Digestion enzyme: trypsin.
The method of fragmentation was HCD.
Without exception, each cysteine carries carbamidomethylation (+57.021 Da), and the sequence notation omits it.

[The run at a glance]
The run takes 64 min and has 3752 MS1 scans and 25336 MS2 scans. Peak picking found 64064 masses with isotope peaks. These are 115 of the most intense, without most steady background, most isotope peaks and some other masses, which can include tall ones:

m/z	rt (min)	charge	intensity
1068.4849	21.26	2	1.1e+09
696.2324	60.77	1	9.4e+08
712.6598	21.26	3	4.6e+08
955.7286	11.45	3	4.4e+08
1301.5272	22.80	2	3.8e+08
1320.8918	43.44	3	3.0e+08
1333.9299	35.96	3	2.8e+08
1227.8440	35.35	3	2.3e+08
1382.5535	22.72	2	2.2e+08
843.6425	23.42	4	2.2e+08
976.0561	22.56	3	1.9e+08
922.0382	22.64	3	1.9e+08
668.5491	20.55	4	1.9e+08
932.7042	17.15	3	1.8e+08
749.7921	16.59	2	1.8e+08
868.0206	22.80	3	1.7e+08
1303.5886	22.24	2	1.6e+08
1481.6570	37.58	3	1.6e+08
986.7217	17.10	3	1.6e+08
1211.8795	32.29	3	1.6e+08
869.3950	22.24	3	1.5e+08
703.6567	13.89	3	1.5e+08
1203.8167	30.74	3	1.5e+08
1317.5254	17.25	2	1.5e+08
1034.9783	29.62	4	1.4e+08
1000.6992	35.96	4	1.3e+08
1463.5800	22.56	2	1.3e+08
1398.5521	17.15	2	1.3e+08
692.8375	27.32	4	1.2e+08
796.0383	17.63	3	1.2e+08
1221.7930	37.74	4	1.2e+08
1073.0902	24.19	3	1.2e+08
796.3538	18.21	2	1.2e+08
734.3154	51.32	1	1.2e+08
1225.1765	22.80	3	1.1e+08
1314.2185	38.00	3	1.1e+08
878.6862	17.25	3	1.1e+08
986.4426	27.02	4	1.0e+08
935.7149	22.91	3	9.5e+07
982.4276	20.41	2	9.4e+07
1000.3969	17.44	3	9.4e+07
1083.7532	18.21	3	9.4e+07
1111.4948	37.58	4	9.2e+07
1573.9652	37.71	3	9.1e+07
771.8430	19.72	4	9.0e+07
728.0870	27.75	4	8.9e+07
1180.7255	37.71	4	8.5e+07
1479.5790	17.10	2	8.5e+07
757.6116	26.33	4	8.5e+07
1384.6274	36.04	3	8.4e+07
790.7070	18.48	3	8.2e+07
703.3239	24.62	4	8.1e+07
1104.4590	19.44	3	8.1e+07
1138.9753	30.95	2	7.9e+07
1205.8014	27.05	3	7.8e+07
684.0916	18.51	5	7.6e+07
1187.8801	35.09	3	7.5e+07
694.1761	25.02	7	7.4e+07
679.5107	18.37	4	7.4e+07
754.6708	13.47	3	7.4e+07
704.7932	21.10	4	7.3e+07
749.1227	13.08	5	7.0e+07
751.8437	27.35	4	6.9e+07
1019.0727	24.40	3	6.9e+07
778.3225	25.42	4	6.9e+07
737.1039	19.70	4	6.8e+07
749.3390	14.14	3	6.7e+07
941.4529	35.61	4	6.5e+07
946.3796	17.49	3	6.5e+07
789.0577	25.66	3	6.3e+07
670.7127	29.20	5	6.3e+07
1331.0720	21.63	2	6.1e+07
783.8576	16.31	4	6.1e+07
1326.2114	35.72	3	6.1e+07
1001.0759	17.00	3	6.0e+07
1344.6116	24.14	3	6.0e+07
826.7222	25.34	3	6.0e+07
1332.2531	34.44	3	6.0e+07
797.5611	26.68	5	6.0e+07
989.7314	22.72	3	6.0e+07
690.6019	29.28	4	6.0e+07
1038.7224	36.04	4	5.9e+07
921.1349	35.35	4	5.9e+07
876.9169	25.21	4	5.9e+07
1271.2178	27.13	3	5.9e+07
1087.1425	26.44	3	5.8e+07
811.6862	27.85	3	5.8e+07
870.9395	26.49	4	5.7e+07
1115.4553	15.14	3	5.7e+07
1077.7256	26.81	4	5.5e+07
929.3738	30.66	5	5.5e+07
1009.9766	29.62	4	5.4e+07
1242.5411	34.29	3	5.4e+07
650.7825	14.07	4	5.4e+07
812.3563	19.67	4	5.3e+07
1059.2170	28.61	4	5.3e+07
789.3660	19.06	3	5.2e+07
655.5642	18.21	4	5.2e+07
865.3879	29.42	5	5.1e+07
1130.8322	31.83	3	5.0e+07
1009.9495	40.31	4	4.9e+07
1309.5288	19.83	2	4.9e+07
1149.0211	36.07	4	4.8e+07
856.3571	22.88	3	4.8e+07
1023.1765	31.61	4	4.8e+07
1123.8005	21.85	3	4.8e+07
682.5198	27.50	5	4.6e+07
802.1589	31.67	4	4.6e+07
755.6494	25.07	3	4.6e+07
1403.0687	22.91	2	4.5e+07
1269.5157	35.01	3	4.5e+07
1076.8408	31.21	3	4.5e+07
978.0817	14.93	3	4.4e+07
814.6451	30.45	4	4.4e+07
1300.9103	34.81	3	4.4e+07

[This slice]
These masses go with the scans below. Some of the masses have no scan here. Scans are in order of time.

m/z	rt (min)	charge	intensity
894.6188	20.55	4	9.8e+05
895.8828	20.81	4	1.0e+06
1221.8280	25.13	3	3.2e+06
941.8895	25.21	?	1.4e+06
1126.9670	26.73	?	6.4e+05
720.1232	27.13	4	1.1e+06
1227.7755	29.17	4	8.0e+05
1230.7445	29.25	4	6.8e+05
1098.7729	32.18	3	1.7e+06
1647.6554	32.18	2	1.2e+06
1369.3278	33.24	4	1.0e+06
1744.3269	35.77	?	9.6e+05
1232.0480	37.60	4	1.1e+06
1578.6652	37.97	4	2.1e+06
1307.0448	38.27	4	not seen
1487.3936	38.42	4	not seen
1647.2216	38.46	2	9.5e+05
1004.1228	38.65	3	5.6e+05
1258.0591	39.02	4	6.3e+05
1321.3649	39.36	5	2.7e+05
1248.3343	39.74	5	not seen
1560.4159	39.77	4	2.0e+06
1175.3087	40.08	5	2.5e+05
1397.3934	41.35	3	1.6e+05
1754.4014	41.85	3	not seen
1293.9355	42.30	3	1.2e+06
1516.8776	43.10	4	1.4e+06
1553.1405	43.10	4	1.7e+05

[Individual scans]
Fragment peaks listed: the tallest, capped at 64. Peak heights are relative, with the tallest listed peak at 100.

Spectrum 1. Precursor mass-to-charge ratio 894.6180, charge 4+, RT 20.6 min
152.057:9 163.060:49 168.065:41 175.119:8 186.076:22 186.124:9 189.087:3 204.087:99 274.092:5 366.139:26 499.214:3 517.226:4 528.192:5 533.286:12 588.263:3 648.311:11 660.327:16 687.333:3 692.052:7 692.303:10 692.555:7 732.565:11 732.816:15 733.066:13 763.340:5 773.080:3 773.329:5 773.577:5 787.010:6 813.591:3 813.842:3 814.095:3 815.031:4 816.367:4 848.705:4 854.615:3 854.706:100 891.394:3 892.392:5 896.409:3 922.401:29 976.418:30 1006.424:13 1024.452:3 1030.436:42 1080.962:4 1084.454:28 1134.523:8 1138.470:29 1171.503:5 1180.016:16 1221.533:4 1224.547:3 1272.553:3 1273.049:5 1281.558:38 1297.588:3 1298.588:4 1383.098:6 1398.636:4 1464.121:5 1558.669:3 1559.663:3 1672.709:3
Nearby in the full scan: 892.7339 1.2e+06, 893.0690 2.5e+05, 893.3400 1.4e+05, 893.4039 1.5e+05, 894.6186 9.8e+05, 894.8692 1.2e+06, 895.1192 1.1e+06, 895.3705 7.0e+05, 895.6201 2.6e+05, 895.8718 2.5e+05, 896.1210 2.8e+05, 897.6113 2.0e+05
Ions assigned:
m/z 175.119: y1
m/z 533.286: y4
m/z 648.311: y5
m/z 763.340: y6
m/z 892.392: y7
m/z 1006.424: y8
m/z 1134.523: y9
m/z 1297.588: y10
m/z 1398.636: y11
m/z 1558.669: y12
m/z 1672.709: y13
m/z 517.226: b5
m/z 588.263: b6
m/z 687.333: b7
m/z 499.214: b5-H2O
m/z 1084.454: b19-NH3++
m/z 189.087: a2
m/z 168.065: HexNAc-2H2O
m/z 186.076: HexNAc-H2O
m/z 204.087: HexNAc
m/z 366.139: HexHexNAc
m/z 528.192: Hex2HexNAc
m/z 692.052: Y2++++
m/z 732.565: Y3++++
m/z 773.080: Y4++++
m/z 787.010: Y0+++
m/z 813.591: Y5++++
m/z 854.706: Y1+++
m/z 922.401: Y2+++
m/z 976.418: Y3+++
m/z 1030.436: Y4+++
m/z 1180.016: Y0++
m/z 1281.558: Y1++
m/z 1383.098: Y2++
m/z 1464.121: Y3++
m/z 186.124: internal-GK
m/z 692.303: Y2++++ isotope
m/z 692.555: Y2++++ 2nd isotope
m/z 732.816: Y3++++ isotope
m/z 733.066: Y3++++ 2nd isotope
m/z 773.329: Y4++++ isotope
m/z 773.577: Y4++++ 2nd isotope
m/z 813.842: Y5++++ isotope
m/z 814.095: Y5++++ 2nd isotope
m/z 1298.588: y10 isotope
m/z 1559.663: y12 isotope
Peptide matches: {"DTGKDAVNCTYKNEDDCVVR plus an N-glycan near 1216 Da; its composition is open": 0.90}

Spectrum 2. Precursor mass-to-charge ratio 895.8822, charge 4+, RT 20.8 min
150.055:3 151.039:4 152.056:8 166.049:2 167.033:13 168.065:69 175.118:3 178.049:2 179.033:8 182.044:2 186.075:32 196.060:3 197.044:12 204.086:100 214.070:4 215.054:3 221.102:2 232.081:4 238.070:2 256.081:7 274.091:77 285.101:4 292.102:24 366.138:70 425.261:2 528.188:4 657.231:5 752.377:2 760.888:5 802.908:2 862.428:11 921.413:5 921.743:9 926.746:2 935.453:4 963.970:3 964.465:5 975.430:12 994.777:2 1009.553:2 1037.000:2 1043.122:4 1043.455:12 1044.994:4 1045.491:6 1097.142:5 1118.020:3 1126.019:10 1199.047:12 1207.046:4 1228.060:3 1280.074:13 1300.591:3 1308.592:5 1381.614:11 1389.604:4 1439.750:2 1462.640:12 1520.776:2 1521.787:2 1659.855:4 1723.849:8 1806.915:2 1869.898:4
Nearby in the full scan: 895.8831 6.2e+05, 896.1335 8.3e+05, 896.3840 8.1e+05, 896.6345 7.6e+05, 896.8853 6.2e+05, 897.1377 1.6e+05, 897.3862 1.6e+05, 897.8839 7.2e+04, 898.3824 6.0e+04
Ions assigned:
m/z 175.118: y1
m/z 425.261: y3
m/z 1009.553: y9
m/z 285.101: b2
m/z 221.102: b2-CH4SO
m/z 168.065: HexNAc-2H2O
m/z 186.075: HexNAc-H2O
m/z 204.086: HexNAc
m/z 274.091: NeuAc-H2O
m/z 292.102: NeuAc
m/z 366.138: HexHexNAc
m/z 528.188: Hex2HexNAc
m/z 657.231: HexHexNAcNeuAc
m/z 760.888: Y0++
m/z 862.428: Y1++
m/z 935.453: Y1+Fuc++
m/z 963.970: Y2++
m/z 1037.000: Y2+Fuc++
m/z 1044.994: Y3++
m/z 1126.019: Y4++
m/z 1207.046: Y5++
m/z 1520.776: Y0
m/z 1723.849: Y1
m/z 1869.898: Y1+Fuc
m/z 964.465: Y2++ isotope
m/z 1045.491: Y3++ isotope
m/z 1521.787: Y0 isotope
Peptide matches: {"M(+15.99)HLN(+2059.73)GSNVQVLHR": 0.90}

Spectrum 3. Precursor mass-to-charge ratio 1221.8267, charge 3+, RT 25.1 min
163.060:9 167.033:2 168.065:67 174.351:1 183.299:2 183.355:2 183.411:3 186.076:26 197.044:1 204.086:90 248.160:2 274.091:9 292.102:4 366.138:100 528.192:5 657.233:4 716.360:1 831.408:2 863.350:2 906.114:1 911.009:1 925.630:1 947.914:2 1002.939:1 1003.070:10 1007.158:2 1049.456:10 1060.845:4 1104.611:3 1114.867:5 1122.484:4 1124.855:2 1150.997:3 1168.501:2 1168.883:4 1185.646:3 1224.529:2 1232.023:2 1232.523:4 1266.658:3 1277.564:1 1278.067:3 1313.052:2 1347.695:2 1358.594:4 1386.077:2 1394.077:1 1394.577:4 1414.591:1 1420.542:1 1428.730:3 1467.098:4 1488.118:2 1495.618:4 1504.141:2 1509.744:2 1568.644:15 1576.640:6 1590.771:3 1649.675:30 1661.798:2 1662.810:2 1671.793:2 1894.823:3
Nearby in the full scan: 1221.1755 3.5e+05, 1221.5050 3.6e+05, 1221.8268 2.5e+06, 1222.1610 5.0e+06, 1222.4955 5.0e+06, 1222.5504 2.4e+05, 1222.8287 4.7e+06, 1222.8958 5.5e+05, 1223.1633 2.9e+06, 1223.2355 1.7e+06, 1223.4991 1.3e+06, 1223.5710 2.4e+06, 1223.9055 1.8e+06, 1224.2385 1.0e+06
Ions assigned:
m/z 248.160: y2
m/z 863.350: b7
m/z 1420.542: b11
m/z 168.065: HexNAc-2H2O
m/z 186.076: HexNAc-H2O
m/z 204.086: HexNAc
m/z 366.138: HexHexNAc
m/z 528.192: Hex2HexNAc
m/z 947.914: Y0++
m/z 1049.456: Y1++
m/z 1122.484: Y1+Fuc++
m/z 1150.997: Y2++
m/z 1232.023: Y3++
m/z 1313.052: Y4++
m/z 1394.077: Y5++
m/z 1894.823: Y0
m/z 1232.523: Y3++ isotope
m/z 1394.577: Y5++ isotope
Peptide matches: {"KDTCTQECSYFNITK, glycosylated (about 1769 Da of glycan, composition uncertain)": 0.90}

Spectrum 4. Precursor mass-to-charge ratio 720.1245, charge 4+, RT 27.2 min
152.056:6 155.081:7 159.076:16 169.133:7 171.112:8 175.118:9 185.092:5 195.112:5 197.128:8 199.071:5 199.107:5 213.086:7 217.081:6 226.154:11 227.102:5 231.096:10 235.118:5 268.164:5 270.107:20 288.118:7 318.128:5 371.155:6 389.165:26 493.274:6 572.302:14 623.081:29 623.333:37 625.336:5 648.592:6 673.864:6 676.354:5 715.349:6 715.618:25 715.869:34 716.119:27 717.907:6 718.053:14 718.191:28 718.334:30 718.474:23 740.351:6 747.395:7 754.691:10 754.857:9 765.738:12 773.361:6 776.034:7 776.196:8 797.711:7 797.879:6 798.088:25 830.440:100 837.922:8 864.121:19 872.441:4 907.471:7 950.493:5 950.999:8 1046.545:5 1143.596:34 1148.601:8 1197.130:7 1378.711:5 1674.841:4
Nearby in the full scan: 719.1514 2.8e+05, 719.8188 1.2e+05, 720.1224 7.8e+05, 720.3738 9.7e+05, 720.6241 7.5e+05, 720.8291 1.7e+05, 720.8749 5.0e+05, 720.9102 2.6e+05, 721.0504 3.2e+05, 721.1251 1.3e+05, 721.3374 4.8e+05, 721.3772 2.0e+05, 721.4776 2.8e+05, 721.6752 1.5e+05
Ions assigned:
m/z 175.118: y1
m/z 747.395: y6
m/z 1046.545: y9
m/z 1143.596: y10
m/z 572.302: y10++
m/z 1674.841: y15
m/z 837.922: y15++
m/z 950.493: y17++
m/z 765.738: y21+++
m/z 798.088: y22+++
m/z 830.440: y23+++
m/z 864.121: y24+++
m/z 159.076: b2
m/z 288.118: b3
m/z 389.165: b4
m/z 270.107: b3-H2O
m/z 371.155: b4-H2O
m/z 715.618: prec-H2O++++
m/z 715.869: prec-NH3++++
m/z 155.081: internal-PG
m/z 169.133: internal-PV-CO
m/z 171.112: internal-VA
m/z 195.112: internal-PP
m/z 197.128: internal-PV
m/z 199.071: internal-SE-H2O
m/z 199.107: internal-TP
m/z 213.086: internal-ET-H2O
m/z 217.081: internal-SE
m/z 226.154: internal-PK
m/z 227.102: internal-PE
m/z 231.096: internal-ET
m/z 235.118: internal-PH
m/z 268.164: internal-PVA
m/z 318.128: internal-SET
m/z 493.274: internal-PPVAQ
m/z 716.119: prec-NH3++++ isotope
m/z 950.999: y17++ isotope
Peptide matches: {"ASETPPPVAQPKPEAPHPGLETTLQER": 0.90}

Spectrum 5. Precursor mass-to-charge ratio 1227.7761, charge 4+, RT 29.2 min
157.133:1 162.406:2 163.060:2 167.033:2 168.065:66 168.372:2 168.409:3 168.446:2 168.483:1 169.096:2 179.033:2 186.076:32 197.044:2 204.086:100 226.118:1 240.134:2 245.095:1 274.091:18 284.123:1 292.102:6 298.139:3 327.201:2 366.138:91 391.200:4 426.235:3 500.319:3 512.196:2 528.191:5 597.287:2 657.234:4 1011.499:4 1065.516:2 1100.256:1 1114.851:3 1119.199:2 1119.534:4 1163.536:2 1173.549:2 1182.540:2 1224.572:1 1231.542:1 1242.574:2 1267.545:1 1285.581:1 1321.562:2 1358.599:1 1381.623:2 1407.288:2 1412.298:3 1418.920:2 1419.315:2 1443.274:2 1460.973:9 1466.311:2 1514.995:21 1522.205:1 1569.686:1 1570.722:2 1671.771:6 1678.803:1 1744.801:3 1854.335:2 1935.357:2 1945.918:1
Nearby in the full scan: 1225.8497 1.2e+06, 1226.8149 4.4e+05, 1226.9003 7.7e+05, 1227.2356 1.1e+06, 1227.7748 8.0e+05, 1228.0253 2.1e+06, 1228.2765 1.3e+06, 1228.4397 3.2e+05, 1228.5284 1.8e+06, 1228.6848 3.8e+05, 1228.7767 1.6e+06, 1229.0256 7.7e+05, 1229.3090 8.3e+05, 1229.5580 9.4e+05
Ions assigned: no assignments
Peptide matches: unknown

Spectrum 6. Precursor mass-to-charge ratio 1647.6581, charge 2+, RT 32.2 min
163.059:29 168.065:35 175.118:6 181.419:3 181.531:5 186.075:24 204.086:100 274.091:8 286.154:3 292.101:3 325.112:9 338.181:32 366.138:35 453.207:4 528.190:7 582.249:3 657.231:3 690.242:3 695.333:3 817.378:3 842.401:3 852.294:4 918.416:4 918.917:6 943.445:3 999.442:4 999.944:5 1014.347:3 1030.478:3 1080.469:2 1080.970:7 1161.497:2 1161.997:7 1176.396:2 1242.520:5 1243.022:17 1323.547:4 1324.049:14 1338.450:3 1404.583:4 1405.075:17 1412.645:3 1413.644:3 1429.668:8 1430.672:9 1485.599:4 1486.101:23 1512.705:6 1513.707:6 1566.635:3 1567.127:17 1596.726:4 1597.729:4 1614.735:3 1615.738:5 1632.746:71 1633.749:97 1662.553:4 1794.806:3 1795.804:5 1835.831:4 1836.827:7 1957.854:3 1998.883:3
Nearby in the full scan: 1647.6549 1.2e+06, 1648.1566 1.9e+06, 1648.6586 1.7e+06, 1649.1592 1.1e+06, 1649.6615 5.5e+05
Ions assigned:
m/z 175.118: y1
m/z 338.181: y2
m/z 453.207: y3
m/z 582.249: y4
m/z 695.333: y5
m/z 842.401: y6
m/z 943.445: y7
m/z 1030.478: y8
m/z 286.154: b2
m/z 168.065: HexNAc-2H2O
m/z 186.075: HexNAc-H2O
m/z 204.086: HexNAc
m/z 366.138: HexHexNAc
m/z 528.190: Hex2HexNAc
m/z 918.416: Y2++
m/z 999.442: Y3++
m/z 1080.469: Y4++
m/z 1161.497: Y5++
m/z 1429.668: Y0
m/z 1632.746: Y1
m/z 1835.831: Y2
m/z 918.917: Y2++ isotope
m/z 999.944: Y3++ isotope
m/z 1430.672: Y0 isotope
m/z 1633.749: Y1 isotope
m/z 1836.827: Y2 isotope
Peptide matches: {"VWNSTFIEDYR carrying about 1865 Da of N-glycan of unsettled composition": 0.90}

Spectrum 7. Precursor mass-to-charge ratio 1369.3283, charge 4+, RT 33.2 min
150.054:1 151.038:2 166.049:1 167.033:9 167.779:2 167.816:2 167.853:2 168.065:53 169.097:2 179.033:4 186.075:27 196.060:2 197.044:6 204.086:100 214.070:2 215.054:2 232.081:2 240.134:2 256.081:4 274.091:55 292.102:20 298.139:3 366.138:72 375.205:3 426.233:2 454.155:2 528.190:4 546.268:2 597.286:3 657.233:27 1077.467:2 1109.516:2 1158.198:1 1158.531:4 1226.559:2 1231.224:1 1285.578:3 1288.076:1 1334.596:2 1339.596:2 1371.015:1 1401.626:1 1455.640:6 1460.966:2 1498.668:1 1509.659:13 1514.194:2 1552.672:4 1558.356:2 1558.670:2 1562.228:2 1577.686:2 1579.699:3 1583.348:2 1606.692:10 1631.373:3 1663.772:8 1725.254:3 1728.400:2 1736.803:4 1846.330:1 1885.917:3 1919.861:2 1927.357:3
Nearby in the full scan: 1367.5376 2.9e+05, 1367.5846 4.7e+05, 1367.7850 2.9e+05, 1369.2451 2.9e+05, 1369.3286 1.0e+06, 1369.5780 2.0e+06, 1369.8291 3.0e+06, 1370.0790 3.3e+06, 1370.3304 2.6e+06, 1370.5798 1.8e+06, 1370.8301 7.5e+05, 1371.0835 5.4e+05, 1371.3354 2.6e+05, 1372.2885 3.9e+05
Ions assigned: no assignments
Peptide matches: not identified

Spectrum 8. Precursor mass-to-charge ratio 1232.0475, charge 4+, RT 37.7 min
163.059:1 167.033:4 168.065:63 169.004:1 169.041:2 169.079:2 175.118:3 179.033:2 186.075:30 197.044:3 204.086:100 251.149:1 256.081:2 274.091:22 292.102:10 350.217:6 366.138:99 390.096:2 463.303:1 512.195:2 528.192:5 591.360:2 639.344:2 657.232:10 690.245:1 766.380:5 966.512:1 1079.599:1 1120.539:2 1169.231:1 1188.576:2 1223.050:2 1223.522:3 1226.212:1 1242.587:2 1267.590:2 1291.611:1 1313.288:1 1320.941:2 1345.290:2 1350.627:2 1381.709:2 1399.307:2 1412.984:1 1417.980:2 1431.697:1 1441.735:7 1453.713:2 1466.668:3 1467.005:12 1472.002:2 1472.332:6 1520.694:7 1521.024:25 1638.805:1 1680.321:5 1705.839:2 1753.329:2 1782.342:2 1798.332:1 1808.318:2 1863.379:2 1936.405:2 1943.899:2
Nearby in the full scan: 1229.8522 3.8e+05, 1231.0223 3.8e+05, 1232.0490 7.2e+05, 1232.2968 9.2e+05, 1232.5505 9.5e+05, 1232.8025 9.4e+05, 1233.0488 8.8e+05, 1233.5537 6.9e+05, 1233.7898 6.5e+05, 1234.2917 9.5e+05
Ions assigned:
m/z 175.118: y1
m/z 639.344: y5
m/z 350.217: b3
m/z 463.303: b4
m/z 591.360: b5
m/z 966.512: b8
m/z 1079.599: b9
m/z 168.065: HexNAc-2H2O
m/z 186.075: HexNAc-H2O
m/z 204.086: HexNAc
m/z 366.138: HexHexNAc
m/z 512.195: HexHexNAcFuc
m/z 528.192: Hex2HexNAc
m/z 1120.539: Y1+++
m/z 1169.231: Y1+Fuc+++
m/z 1680.321: Y1++
m/z 1753.329: Y1+Fuc++
m/z 1943.899: Y4++
m/z 251.149: internal-IH
Peptide matches: {"VIHLQFNNIASITDDTFCKANDTSYIR carrying about 1769 Da of N-glycan of unsettled composition": 0.90}

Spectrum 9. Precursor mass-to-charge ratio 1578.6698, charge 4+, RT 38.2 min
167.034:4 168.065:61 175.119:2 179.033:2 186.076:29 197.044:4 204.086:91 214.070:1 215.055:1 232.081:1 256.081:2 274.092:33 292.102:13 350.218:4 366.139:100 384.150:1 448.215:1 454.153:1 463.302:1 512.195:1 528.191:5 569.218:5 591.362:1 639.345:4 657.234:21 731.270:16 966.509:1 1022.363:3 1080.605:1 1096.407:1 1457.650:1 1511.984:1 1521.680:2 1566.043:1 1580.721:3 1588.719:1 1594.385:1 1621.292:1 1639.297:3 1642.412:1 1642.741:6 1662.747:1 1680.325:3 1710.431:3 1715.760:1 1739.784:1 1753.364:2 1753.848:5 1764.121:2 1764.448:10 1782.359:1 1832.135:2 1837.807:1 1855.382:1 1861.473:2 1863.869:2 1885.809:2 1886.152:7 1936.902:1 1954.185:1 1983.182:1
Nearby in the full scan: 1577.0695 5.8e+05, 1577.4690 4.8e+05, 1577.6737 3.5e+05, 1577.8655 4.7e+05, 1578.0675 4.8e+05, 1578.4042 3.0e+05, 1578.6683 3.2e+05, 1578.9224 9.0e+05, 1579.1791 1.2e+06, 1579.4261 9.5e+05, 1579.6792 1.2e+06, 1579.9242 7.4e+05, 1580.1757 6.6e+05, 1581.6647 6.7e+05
Ions assigned: no assignments
Peptide matches: unidentified

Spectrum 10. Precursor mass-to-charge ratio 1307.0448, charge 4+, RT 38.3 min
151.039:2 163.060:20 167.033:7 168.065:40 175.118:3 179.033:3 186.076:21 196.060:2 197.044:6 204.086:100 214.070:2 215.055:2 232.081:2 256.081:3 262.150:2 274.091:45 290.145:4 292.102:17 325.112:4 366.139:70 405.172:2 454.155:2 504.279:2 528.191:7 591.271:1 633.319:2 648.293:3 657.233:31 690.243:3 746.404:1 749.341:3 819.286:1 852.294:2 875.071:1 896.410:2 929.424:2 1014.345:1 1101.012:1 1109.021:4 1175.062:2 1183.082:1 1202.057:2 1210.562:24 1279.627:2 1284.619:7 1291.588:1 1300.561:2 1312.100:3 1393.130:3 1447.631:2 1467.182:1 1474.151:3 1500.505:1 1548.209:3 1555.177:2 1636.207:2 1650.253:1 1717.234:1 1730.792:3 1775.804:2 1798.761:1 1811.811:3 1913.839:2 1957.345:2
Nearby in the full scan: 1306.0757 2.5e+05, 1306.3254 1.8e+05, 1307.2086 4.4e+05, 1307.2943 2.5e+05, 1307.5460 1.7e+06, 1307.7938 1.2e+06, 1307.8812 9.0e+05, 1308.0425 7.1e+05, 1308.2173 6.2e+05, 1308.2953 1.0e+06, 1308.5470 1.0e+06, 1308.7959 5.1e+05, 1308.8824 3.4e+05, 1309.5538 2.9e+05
Ions assigned:
m/z 175.118: y1
m/z 290.145: y2
m/z 405.172: y3
m/z 591.271: y5
m/z 648.293: y6
m/z 749.341: y7
m/z 896.410: y8
m/z 168.065: HexNAc-2H2O
m/z 186.076: HexNAc-H2O
m/z 204.086: HexNAc
m/z 274.091: NeuAc-H2O
m/z 292.102: NeuAc
m/z 366.139: HexHexNAc
m/z 528.191: Hex2HexNAc
m/z 657.233: HexHexNAcNeuAc
m/z 875.071: Y2+++
m/z 1109.021: Y0++
m/z 1210.562: Y1++
m/z 1312.100: Y2++
m/z 1393.130: Y3++
m/z 1474.151: Y4++
m/z 1555.177: Y5++
Peptide matches: {"SLGSGGSVSQLFSNFTGSVDDR carrying about 3008 Da of N-glycan of unsettled composition": 0.90}

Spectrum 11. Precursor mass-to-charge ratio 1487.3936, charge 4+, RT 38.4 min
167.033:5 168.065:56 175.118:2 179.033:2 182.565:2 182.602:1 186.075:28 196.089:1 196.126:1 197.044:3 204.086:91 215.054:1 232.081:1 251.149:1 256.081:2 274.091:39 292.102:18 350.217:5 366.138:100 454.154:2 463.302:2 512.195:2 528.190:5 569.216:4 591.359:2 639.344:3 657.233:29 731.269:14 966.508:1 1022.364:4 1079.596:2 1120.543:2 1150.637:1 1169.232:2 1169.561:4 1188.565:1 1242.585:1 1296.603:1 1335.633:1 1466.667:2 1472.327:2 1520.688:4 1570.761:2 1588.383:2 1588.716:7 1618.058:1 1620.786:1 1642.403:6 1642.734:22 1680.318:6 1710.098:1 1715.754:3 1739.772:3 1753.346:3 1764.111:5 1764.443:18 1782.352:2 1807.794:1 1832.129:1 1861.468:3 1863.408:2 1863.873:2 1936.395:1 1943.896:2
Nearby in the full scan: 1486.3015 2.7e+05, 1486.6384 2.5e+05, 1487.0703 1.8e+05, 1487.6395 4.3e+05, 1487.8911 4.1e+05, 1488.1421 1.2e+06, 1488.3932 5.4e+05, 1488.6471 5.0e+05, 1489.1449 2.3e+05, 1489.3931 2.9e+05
Ions assigned:
m/z 175.118: y1
m/z 639.344: y5
m/z 350.217: b3
m/z 463.302: b4
m/z 591.359: b5
m/z 966.508: b8
m/z 1079.596: b9
m/z 1150.637: b10
m/z 168.065: HexNAc-2H2O
m/z 186.075: HexNAc-H2O
m/z 204.086: HexNAc
m/z 274.091: NeuAc-H2O
m/z 292.102: NeuAc
m/z 366.138: HexHexNAc
m/z 512.195: HexHexNAcFuc
m/z 528.190: Hex2HexNAc
m/z 657.233: HexHexNAcNeuAc
m/z 1120.543: Y1+++
m/z 1169.232: Y1+Fuc+++
m/z 1680.318: Y1++
m/z 1753.346: Y1+Fuc++
m/z 1943.896: Y4++
m/z 251.149: internal-IH
m/z 1169.561: Y1+Fuc+++ isotope
Peptide matches: {"VIHLQFNNIASITDDTFCKAN(+2790.00)DTSYIR": 0.90}

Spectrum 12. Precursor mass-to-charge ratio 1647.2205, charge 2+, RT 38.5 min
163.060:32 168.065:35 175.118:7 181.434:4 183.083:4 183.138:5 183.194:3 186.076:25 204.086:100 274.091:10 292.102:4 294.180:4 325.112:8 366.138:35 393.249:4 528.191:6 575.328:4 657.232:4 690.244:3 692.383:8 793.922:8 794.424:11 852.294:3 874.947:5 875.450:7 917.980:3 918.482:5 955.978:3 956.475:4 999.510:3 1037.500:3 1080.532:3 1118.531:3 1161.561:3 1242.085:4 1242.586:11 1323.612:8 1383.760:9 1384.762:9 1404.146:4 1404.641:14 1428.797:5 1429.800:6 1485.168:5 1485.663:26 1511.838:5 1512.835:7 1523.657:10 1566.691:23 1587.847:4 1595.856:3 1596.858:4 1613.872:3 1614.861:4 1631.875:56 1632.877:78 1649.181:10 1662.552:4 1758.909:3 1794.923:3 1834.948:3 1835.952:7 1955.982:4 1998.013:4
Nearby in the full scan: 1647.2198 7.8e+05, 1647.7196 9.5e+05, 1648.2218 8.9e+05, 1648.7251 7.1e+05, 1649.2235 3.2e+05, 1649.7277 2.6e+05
Ions assigned: no assignments
Peptide matches: no reliable match

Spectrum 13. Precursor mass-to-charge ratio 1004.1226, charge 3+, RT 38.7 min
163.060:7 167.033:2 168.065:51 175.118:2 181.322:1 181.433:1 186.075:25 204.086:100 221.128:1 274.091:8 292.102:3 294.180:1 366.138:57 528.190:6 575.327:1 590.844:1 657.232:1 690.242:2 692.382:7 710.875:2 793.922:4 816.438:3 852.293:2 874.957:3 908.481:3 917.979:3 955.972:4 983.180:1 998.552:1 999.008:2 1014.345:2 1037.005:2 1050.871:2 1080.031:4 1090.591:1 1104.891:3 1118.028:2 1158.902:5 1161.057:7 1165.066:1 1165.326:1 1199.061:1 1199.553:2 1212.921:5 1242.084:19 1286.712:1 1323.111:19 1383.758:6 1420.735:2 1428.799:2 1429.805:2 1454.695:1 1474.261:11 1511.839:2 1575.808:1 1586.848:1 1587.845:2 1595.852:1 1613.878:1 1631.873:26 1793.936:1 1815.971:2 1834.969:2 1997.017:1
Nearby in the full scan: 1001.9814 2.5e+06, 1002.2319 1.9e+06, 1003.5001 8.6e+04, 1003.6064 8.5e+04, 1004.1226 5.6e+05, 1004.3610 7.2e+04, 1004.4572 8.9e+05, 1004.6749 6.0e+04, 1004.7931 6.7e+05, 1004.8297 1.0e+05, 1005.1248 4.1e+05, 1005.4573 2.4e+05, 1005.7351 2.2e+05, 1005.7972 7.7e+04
Ions assigned:
m/z 175.118: y1
m/z 575.327: y4
m/z 590.844: y10++
m/z 221.128: a2
m/z 168.065: HexNAc-2H2O
m/z 186.075: HexNAc-H2O
m/z 204.086: HexNAc
m/z 366.138: HexHexNAc
m/z 528.190: Hex2HexNAc
m/z 816.438: Y1++
m/z 917.979: Y2++
m/z 999.008: Y3++
m/z 1080.031: Y4++
m/z 1161.057: Y5++
m/z 1428.799: Y0
m/z 1631.873: Y1
m/z 1834.969: Y2
m/z 1997.017: Y3
m/z 294.180: internal-PPV
m/z 1429.805: Y0 isotope
Peptide matches: {"FTPPVVNVTWLR with an N-glycan of about 1582 Da, composition not settled": 0.90}

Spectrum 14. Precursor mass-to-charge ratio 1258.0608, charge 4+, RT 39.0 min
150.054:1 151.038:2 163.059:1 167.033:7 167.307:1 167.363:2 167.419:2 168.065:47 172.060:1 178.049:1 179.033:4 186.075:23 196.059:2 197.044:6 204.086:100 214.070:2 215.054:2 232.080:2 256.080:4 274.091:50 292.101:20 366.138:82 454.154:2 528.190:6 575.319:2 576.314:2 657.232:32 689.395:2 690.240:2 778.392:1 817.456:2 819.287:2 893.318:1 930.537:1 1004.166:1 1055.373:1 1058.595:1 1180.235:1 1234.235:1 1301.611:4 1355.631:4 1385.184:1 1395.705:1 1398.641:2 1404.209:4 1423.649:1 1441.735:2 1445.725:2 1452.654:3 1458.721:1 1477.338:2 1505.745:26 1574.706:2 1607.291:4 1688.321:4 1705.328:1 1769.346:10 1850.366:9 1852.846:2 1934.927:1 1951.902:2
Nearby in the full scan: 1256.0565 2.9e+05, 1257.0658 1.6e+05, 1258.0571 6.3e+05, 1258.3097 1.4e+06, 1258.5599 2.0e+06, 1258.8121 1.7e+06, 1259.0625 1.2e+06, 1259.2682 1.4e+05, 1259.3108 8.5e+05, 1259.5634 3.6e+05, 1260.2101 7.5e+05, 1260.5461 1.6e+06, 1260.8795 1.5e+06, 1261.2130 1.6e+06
Ions assigned:
m/z 575.319: y6
m/z 576.314: b5
m/z 689.395: b6
m/z 817.456: b7
m/z 930.537: b8
m/z 1058.595: b9
m/z 1934.927: b16
m/z 1441.735: y14-NH3
m/z 168.065: HexNAc-2H2O
m/z 186.075: HexNAc-H2O
m/z 204.086: HexNAc
m/z 274.091: NeuAc-H2O
m/z 292.101: NeuAc
m/z 366.138: HexHexNAc
m/z 528.190: Hex2HexNAc
m/z 657.232: HexHexNAcNeuAc
m/z 1004.166: Y1+++
m/z 1404.209: Y0++
m/z 1505.745: Y1++
m/z 1607.291: Y2++
m/z 1688.321: Y3++
m/z 1769.346: Y4++
m/z 1850.366: Y5++
Peptide matches: {"LEPVHLQLQCMSQEQLAQVAANATK carrying about 2222 Da of N-glycan of unsettled composition": 0.90}

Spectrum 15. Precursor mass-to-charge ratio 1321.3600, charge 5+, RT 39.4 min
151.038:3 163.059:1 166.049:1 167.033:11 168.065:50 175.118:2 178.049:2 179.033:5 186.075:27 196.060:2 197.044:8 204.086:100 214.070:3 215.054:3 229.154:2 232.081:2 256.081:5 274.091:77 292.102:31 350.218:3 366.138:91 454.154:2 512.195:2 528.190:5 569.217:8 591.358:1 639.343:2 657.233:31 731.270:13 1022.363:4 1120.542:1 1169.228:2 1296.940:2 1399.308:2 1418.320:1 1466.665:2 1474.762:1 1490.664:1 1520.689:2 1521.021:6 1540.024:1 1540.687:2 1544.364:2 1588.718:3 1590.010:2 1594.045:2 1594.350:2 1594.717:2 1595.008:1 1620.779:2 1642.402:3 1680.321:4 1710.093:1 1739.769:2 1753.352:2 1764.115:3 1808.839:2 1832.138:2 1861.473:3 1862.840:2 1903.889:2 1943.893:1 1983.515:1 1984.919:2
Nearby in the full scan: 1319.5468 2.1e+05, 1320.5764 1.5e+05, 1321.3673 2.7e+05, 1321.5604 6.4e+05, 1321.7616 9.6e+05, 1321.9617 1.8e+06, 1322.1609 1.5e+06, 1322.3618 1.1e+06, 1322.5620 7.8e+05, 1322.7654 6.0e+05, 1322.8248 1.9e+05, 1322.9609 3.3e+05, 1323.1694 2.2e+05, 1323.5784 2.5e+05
Ions assigned: no assignments
Peptide matches: unassigned

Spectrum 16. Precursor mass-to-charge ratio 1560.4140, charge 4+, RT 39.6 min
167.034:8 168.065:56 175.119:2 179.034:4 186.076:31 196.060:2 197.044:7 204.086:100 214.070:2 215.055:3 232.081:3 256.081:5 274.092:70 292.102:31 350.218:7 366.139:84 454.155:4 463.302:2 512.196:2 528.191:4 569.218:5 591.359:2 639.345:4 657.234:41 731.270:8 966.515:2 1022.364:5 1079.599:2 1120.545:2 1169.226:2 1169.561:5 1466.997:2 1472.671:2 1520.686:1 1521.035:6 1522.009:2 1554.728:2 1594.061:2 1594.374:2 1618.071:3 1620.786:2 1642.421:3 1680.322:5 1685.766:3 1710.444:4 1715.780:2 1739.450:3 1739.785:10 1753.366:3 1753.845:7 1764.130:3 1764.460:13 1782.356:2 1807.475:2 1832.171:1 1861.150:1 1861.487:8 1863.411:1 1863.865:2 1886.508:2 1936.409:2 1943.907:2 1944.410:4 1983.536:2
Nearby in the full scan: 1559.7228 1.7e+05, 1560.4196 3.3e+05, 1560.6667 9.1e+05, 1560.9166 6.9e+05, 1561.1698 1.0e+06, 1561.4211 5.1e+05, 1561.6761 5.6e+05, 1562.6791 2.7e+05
Ions assigned:
m/z 175.119: y1
m/z 639.345: y5
m/z 350.218: b3
m/z 463.302: b4
m/z 591.359: b5
m/z 966.515: b8
m/z 1079.599: b9
m/z 168.065: HexNAc-2H2O
m/z 186.076: HexNAc-H2O
m/z 204.086: HexNAc
m/z 274.092: NeuAc-H2O
m/z 292.102: NeuAc
m/z 366.139: HexHexNAc
m/z 512.196: HexHexNAcFuc
m/z 528.191: Hex2HexNAc
m/z 657.234: HexHexNAcNeuAc
m/z 1120.545: Y1+++
m/z 1169.226: Y1+Fuc+++
m/z 1680.322: Y1++
m/z 1943.907: Y4++
m/z 1169.561: Y1+Fuc+++ isotope
m/z 1944.410: Y4++ isotope
Peptide matches: {"VIHLQFNNIASITDDTFCKAN(+3081.09)DTSYIR selected as M+1": 0.90}

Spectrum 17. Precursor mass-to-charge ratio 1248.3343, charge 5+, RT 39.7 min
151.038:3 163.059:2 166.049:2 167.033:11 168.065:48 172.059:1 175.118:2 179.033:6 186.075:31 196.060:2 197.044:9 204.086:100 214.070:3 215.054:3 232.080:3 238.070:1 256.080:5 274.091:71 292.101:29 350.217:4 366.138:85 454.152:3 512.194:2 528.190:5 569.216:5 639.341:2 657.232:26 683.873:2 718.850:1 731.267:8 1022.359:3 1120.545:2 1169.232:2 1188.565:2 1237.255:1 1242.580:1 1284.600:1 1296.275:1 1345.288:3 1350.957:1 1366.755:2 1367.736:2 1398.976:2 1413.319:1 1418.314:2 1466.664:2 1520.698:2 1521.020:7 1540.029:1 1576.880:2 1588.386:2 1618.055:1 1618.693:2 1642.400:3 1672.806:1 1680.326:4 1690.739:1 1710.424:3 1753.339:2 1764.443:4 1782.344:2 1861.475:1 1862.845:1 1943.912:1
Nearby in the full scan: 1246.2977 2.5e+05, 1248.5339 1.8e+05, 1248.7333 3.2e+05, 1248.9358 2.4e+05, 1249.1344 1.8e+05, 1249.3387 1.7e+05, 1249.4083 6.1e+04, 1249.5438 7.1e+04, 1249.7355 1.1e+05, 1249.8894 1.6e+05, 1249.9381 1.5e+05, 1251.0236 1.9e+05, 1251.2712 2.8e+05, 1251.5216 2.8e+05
Ions assigned: no assignments
Peptide matches: unknown

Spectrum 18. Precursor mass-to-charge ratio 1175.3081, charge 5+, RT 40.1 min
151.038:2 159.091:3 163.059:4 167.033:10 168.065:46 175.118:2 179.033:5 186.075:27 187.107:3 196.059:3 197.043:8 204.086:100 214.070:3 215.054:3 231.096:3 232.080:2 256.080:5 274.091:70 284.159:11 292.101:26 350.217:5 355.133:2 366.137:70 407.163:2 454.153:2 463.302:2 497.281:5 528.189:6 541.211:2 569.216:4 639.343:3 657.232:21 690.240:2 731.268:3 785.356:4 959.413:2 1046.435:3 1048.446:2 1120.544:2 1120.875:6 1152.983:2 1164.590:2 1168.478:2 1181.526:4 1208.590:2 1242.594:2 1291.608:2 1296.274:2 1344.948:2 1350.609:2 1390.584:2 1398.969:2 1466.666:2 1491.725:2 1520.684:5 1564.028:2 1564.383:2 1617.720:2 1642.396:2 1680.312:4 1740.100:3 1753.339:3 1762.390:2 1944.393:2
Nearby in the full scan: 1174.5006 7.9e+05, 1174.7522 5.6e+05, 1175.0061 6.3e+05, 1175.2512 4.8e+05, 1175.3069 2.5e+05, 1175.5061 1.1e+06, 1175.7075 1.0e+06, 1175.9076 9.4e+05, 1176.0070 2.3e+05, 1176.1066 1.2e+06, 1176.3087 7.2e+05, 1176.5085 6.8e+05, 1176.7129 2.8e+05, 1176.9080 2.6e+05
Ions assigned: no assignments
Peptide matches: unassigned

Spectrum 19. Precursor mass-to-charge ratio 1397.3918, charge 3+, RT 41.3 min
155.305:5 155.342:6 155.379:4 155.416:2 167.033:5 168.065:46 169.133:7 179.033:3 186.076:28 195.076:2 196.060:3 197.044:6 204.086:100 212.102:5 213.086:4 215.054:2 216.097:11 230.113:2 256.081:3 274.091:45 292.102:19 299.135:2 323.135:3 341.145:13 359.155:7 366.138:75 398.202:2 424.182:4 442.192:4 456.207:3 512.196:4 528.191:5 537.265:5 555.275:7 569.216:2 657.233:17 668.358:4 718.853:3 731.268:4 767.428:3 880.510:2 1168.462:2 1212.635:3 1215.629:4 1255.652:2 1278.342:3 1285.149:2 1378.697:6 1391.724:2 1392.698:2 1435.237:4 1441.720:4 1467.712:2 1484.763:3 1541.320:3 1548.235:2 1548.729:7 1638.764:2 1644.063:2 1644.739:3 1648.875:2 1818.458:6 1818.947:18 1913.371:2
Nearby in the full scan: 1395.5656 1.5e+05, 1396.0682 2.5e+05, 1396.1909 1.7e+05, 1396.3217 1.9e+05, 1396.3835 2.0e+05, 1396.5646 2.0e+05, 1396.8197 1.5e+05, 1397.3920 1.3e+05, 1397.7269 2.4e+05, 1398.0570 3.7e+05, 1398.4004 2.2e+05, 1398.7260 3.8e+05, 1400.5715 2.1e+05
Ions assigned:
m/z 1215.629: y11
m/z 1441.720: y13
m/z 1378.697: y25++
m/z 1435.237: y26++
m/z 1484.763: y27++
m/z 1541.320: y28++
m/z 1818.458: y33++
m/z 359.155: b3
m/z 456.207: b4
m/z 555.275: b5
m/z 213.086: b2-H2O
m/z 341.145: b3-H2O
m/z 537.265: b5-H2O
m/z 1391.724: prec-NH3+++
m/z 1818.947: y33++ isotope
Peptide matches: {"(+42.01)-TSQPVPNETIIVLPSNVINFSQAEKPEPTNQGQDSLKK": 0.60}

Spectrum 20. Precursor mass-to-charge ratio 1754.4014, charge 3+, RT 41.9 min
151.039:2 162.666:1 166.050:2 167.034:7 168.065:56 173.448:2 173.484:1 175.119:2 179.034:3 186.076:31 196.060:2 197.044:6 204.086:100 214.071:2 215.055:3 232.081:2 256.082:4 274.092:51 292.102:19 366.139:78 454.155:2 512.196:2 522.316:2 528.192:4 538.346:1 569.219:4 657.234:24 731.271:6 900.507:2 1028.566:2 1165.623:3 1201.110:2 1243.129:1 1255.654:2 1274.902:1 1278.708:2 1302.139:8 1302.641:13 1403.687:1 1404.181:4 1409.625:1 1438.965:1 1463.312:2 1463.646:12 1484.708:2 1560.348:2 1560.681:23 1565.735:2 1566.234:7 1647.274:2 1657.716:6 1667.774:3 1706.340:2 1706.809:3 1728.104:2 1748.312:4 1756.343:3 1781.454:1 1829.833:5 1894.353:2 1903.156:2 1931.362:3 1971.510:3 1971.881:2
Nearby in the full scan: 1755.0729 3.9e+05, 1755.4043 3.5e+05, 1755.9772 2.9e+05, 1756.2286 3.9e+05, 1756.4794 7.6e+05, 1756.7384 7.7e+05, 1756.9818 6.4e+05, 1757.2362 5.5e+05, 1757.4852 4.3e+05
Ions assigned:
m/z 175.119: y1
m/z 538.346: y4
m/z 900.507: y7
m/z 1028.566: y8
m/z 1165.623: y9
m/z 1278.708: y10
m/z 168.065: HexNAc-2H2O
m/z 186.076: HexNAc-H2O
m/z 204.086: HexNAc
m/z 274.092: NeuAc-H2O
m/z 292.102: NeuAc
m/z 366.139: HexHexNAc
m/z 528.192: Hex2HexNAc
m/z 657.234: HexHexNAcNeuAc
m/z 1302.139: Y1++
m/z 1403.687: Y2++
m/z 1484.708: Y3++
m/z 1565.735: Y4++
m/z 1302.641: Y1++ isotope
m/z 1404.181: Y2++ isotope
m/z 1566.234: Y4++ isotope
Peptide matches: {"FNLTETSEAEIHQSFQHLLR carrying about 2861 Da of N-glycan of unsettled composition": 0.90}

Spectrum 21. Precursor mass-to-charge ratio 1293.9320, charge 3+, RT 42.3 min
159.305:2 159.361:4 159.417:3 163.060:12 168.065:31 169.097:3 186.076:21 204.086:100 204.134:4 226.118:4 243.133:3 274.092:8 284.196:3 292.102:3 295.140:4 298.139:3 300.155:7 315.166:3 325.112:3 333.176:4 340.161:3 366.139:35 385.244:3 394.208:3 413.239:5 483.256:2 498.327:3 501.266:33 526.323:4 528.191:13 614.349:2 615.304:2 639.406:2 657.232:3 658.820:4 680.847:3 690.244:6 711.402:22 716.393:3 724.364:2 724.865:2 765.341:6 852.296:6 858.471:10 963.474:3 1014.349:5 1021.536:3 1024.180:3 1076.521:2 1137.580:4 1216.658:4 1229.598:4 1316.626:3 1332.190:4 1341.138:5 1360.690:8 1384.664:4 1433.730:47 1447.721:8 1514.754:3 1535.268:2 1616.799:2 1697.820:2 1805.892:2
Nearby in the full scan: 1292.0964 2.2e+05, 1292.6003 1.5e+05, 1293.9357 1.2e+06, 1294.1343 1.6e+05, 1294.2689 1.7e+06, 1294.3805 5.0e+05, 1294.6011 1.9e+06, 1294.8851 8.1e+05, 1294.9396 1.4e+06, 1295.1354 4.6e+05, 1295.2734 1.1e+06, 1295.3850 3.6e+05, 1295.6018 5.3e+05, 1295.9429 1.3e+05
Ions assigned:
m/z 204.134: y2
m/z 333.176: y3
m/z 501.266: y5
m/z 614.349: y6
m/z 711.402: y7
m/z 858.471: y8
m/z 1021.536: y9
m/z 1360.690: y12
m/z 680.847: y12++
m/z 1447.721: y13
m/z 724.364: y13++
m/z 243.133: b2
m/z 300.155: b3
m/z 413.239: b4
m/z 526.323: b5
m/z 639.406: b6
m/z 1216.658: b12
m/z 1805.892: b17
m/z 315.166: y3-H2O
m/z 483.256: y5-H2O
m/z 385.244: a4
m/z 498.327: a5
m/z 168.065: HexNAc-2H2O
m/z 186.076: HexNAc-H2O
m/z 204.086: HexNAc
m/z 366.139: HexHexNAc
m/z 528.191: Hex2HexNAc
m/z 1332.190: Y0++
m/z 1433.730: Y1++
m/z 1535.268: Y2++
m/z 169.097: internal-PA
m/z 284.196: internal-GLL
m/z 298.139: internal-PAE
m/z 340.161: internal-PNQ
m/z 724.865: y13++ isotope
Peptide matches: {"LEGLLLGYGSNVSPNQYFPLPAEGK plus an N-glycan near 1216 Da; its composition is open": 0.90}

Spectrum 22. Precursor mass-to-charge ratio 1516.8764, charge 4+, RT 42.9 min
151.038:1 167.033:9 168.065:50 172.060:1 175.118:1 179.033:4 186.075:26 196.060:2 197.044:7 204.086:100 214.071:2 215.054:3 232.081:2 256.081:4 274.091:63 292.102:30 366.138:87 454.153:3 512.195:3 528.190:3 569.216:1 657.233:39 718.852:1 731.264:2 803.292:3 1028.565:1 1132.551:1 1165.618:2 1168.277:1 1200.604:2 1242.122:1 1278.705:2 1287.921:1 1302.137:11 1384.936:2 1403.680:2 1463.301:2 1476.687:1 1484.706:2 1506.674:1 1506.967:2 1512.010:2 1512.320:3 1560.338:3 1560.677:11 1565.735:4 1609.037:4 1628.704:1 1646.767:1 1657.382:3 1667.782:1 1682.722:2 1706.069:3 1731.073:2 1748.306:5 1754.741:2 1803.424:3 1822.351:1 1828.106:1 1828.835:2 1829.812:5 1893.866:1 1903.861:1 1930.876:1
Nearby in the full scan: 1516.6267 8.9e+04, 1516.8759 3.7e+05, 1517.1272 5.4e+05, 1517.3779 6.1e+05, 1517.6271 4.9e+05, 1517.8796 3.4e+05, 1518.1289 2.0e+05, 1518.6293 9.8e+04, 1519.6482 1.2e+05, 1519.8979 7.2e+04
Ions assigned:
m/z 175.118: y1
m/z 1028.565: y8
m/z 1165.618: y9
m/z 1278.705: y10
m/z 168.065: HexNAc-2H2O
m/z 186.075: HexNAc-H2O
m/z 204.086: HexNAc
m/z 274.091: NeuAc-H2O
m/z 292.102: NeuAc
m/z 366.138: HexHexNAc
m/z 512.195: HexHexNAcFuc
m/z 528.190: Hex2HexNAc
m/z 657.233: HexHexNAcNeuAc
m/z 1200.604: Y0++
m/z 1302.137: Y1++
m/z 1403.680: Y2++
m/z 1476.687: Y2+Fuc++
m/z 1484.706: Y3++
m/z 1565.735: Y4++
m/z 1646.767: Y5++
Peptide matches: {"FN(+3663.29)LTETSEAEIHQSFQHLLR selected as M+1": 0.90}

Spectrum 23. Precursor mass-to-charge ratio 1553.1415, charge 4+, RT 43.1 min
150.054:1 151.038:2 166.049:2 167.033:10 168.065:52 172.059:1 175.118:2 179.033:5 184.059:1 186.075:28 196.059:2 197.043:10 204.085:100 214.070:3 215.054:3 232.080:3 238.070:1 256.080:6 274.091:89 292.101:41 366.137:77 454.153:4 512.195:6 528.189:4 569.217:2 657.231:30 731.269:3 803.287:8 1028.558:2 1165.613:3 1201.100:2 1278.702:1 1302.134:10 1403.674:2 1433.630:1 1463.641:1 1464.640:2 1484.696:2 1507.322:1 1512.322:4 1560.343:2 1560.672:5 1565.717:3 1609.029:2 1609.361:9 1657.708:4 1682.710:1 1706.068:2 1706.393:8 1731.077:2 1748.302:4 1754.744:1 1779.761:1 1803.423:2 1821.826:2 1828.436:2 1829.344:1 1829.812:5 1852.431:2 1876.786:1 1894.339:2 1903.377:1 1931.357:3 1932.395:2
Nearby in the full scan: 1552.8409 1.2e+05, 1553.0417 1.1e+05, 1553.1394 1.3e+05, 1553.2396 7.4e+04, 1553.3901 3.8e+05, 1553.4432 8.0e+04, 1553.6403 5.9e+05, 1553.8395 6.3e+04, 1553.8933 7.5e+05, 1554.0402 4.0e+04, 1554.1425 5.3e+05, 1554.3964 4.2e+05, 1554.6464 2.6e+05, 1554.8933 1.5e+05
Ions assigned:
m/z 175.118: y1
m/z 1028.558: y8
m/z 1165.613: y9
m/z 1278.702: y10
m/z 168.065: HexNAc-2H2O
m/z 186.075: HexNAc-H2O
m/z 204.085: HexNAc
m/z 274.091: NeuAc-H2O
m/z 292.101: NeuAc
m/z 366.137: HexHexNAc
m/z 512.195: HexHexNAcFuc
m/z 528.189: Hex2HexNAc
m/z 657.231: HexHexNAcNeuAc
m/z 1302.134: Y1++
m/z 1403.674: Y2++
m/z 1484.696: Y3++
m/z 1565.717: Y4++
Peptide matches: {"FNLTETSEAEIHQSFQHLLR plus an N-glycan near 3809 Da; its composition is open": 0.90}

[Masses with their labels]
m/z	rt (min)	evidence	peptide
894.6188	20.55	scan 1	DTGKDAVNCTYKNEDDCVVR with an N-glycan of about 1216 Da, composition not settled
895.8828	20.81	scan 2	M(+15.99)HLN(+2059.73)GSNVQVLHR
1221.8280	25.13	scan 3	KDTCTQECSYFNITK carrying about 1769 Da of N-glycan of unsettled composition
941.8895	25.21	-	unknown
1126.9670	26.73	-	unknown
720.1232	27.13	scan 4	ASETPPPVAQPKPEAPHPGLETTLQER
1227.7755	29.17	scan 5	unknown
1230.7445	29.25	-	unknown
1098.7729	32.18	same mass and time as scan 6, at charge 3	VWNSTFIEDYR carrying about 1865 Da of N-glycan of unsettled composition
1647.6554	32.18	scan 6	VWNSTFIEDYR carrying about 1865 Da of N-glycan of unsettled composition
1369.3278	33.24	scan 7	unknown
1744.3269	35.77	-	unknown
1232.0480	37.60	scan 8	VIHLQFNNIASITDDTFCKANDTSYIR, glycosylated (about 1769 Da of glycan, composition uncertain)
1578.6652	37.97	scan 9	unknown
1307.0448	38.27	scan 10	SLGSGGSVSQLFSNFTGSVDDR carrying about 3008 Da of N-glycan of unsettled composition
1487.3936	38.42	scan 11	VIHLQFNNIASITDDTFCKAN(+2790.00)DTSYIR
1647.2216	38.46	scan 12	unknown
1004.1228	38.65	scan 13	FTPPVVNVTWLR with an N-glycan of about 1582 Da, composition not settled
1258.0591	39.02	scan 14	LEPVHLQLQCMSQEQLAQVAANATK, glycosylated (about 2222 Da of glycan, composition uncertain)
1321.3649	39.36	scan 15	unknown
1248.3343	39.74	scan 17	unknown
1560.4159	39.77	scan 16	VIHLQFNNIASITDDTFCKAN(+3081.09)DTSYIR selected as M+1
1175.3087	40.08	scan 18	unknown
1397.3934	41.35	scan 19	(+42.01)-TSQPVPNETIIVLPSNVINFSQAEKPEPTNQGQDSLKK (uncertain)
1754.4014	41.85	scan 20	FNLTETSEAEIHQSFQHLLR plus an N-glycan near 2861 Da; its composition is open
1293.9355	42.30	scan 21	LEGLLLGYGSNVSPNQYFPLPAEGK with an N-glycan of about 1216 Da, composition not settled
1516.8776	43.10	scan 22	FN(+3663.29)LTETSEAEIHQSFQHLLR selected as M+1
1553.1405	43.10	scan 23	FNLTETSEAEIHQSFQHLLR with an N-glycan of about 3809 Da, composition not settled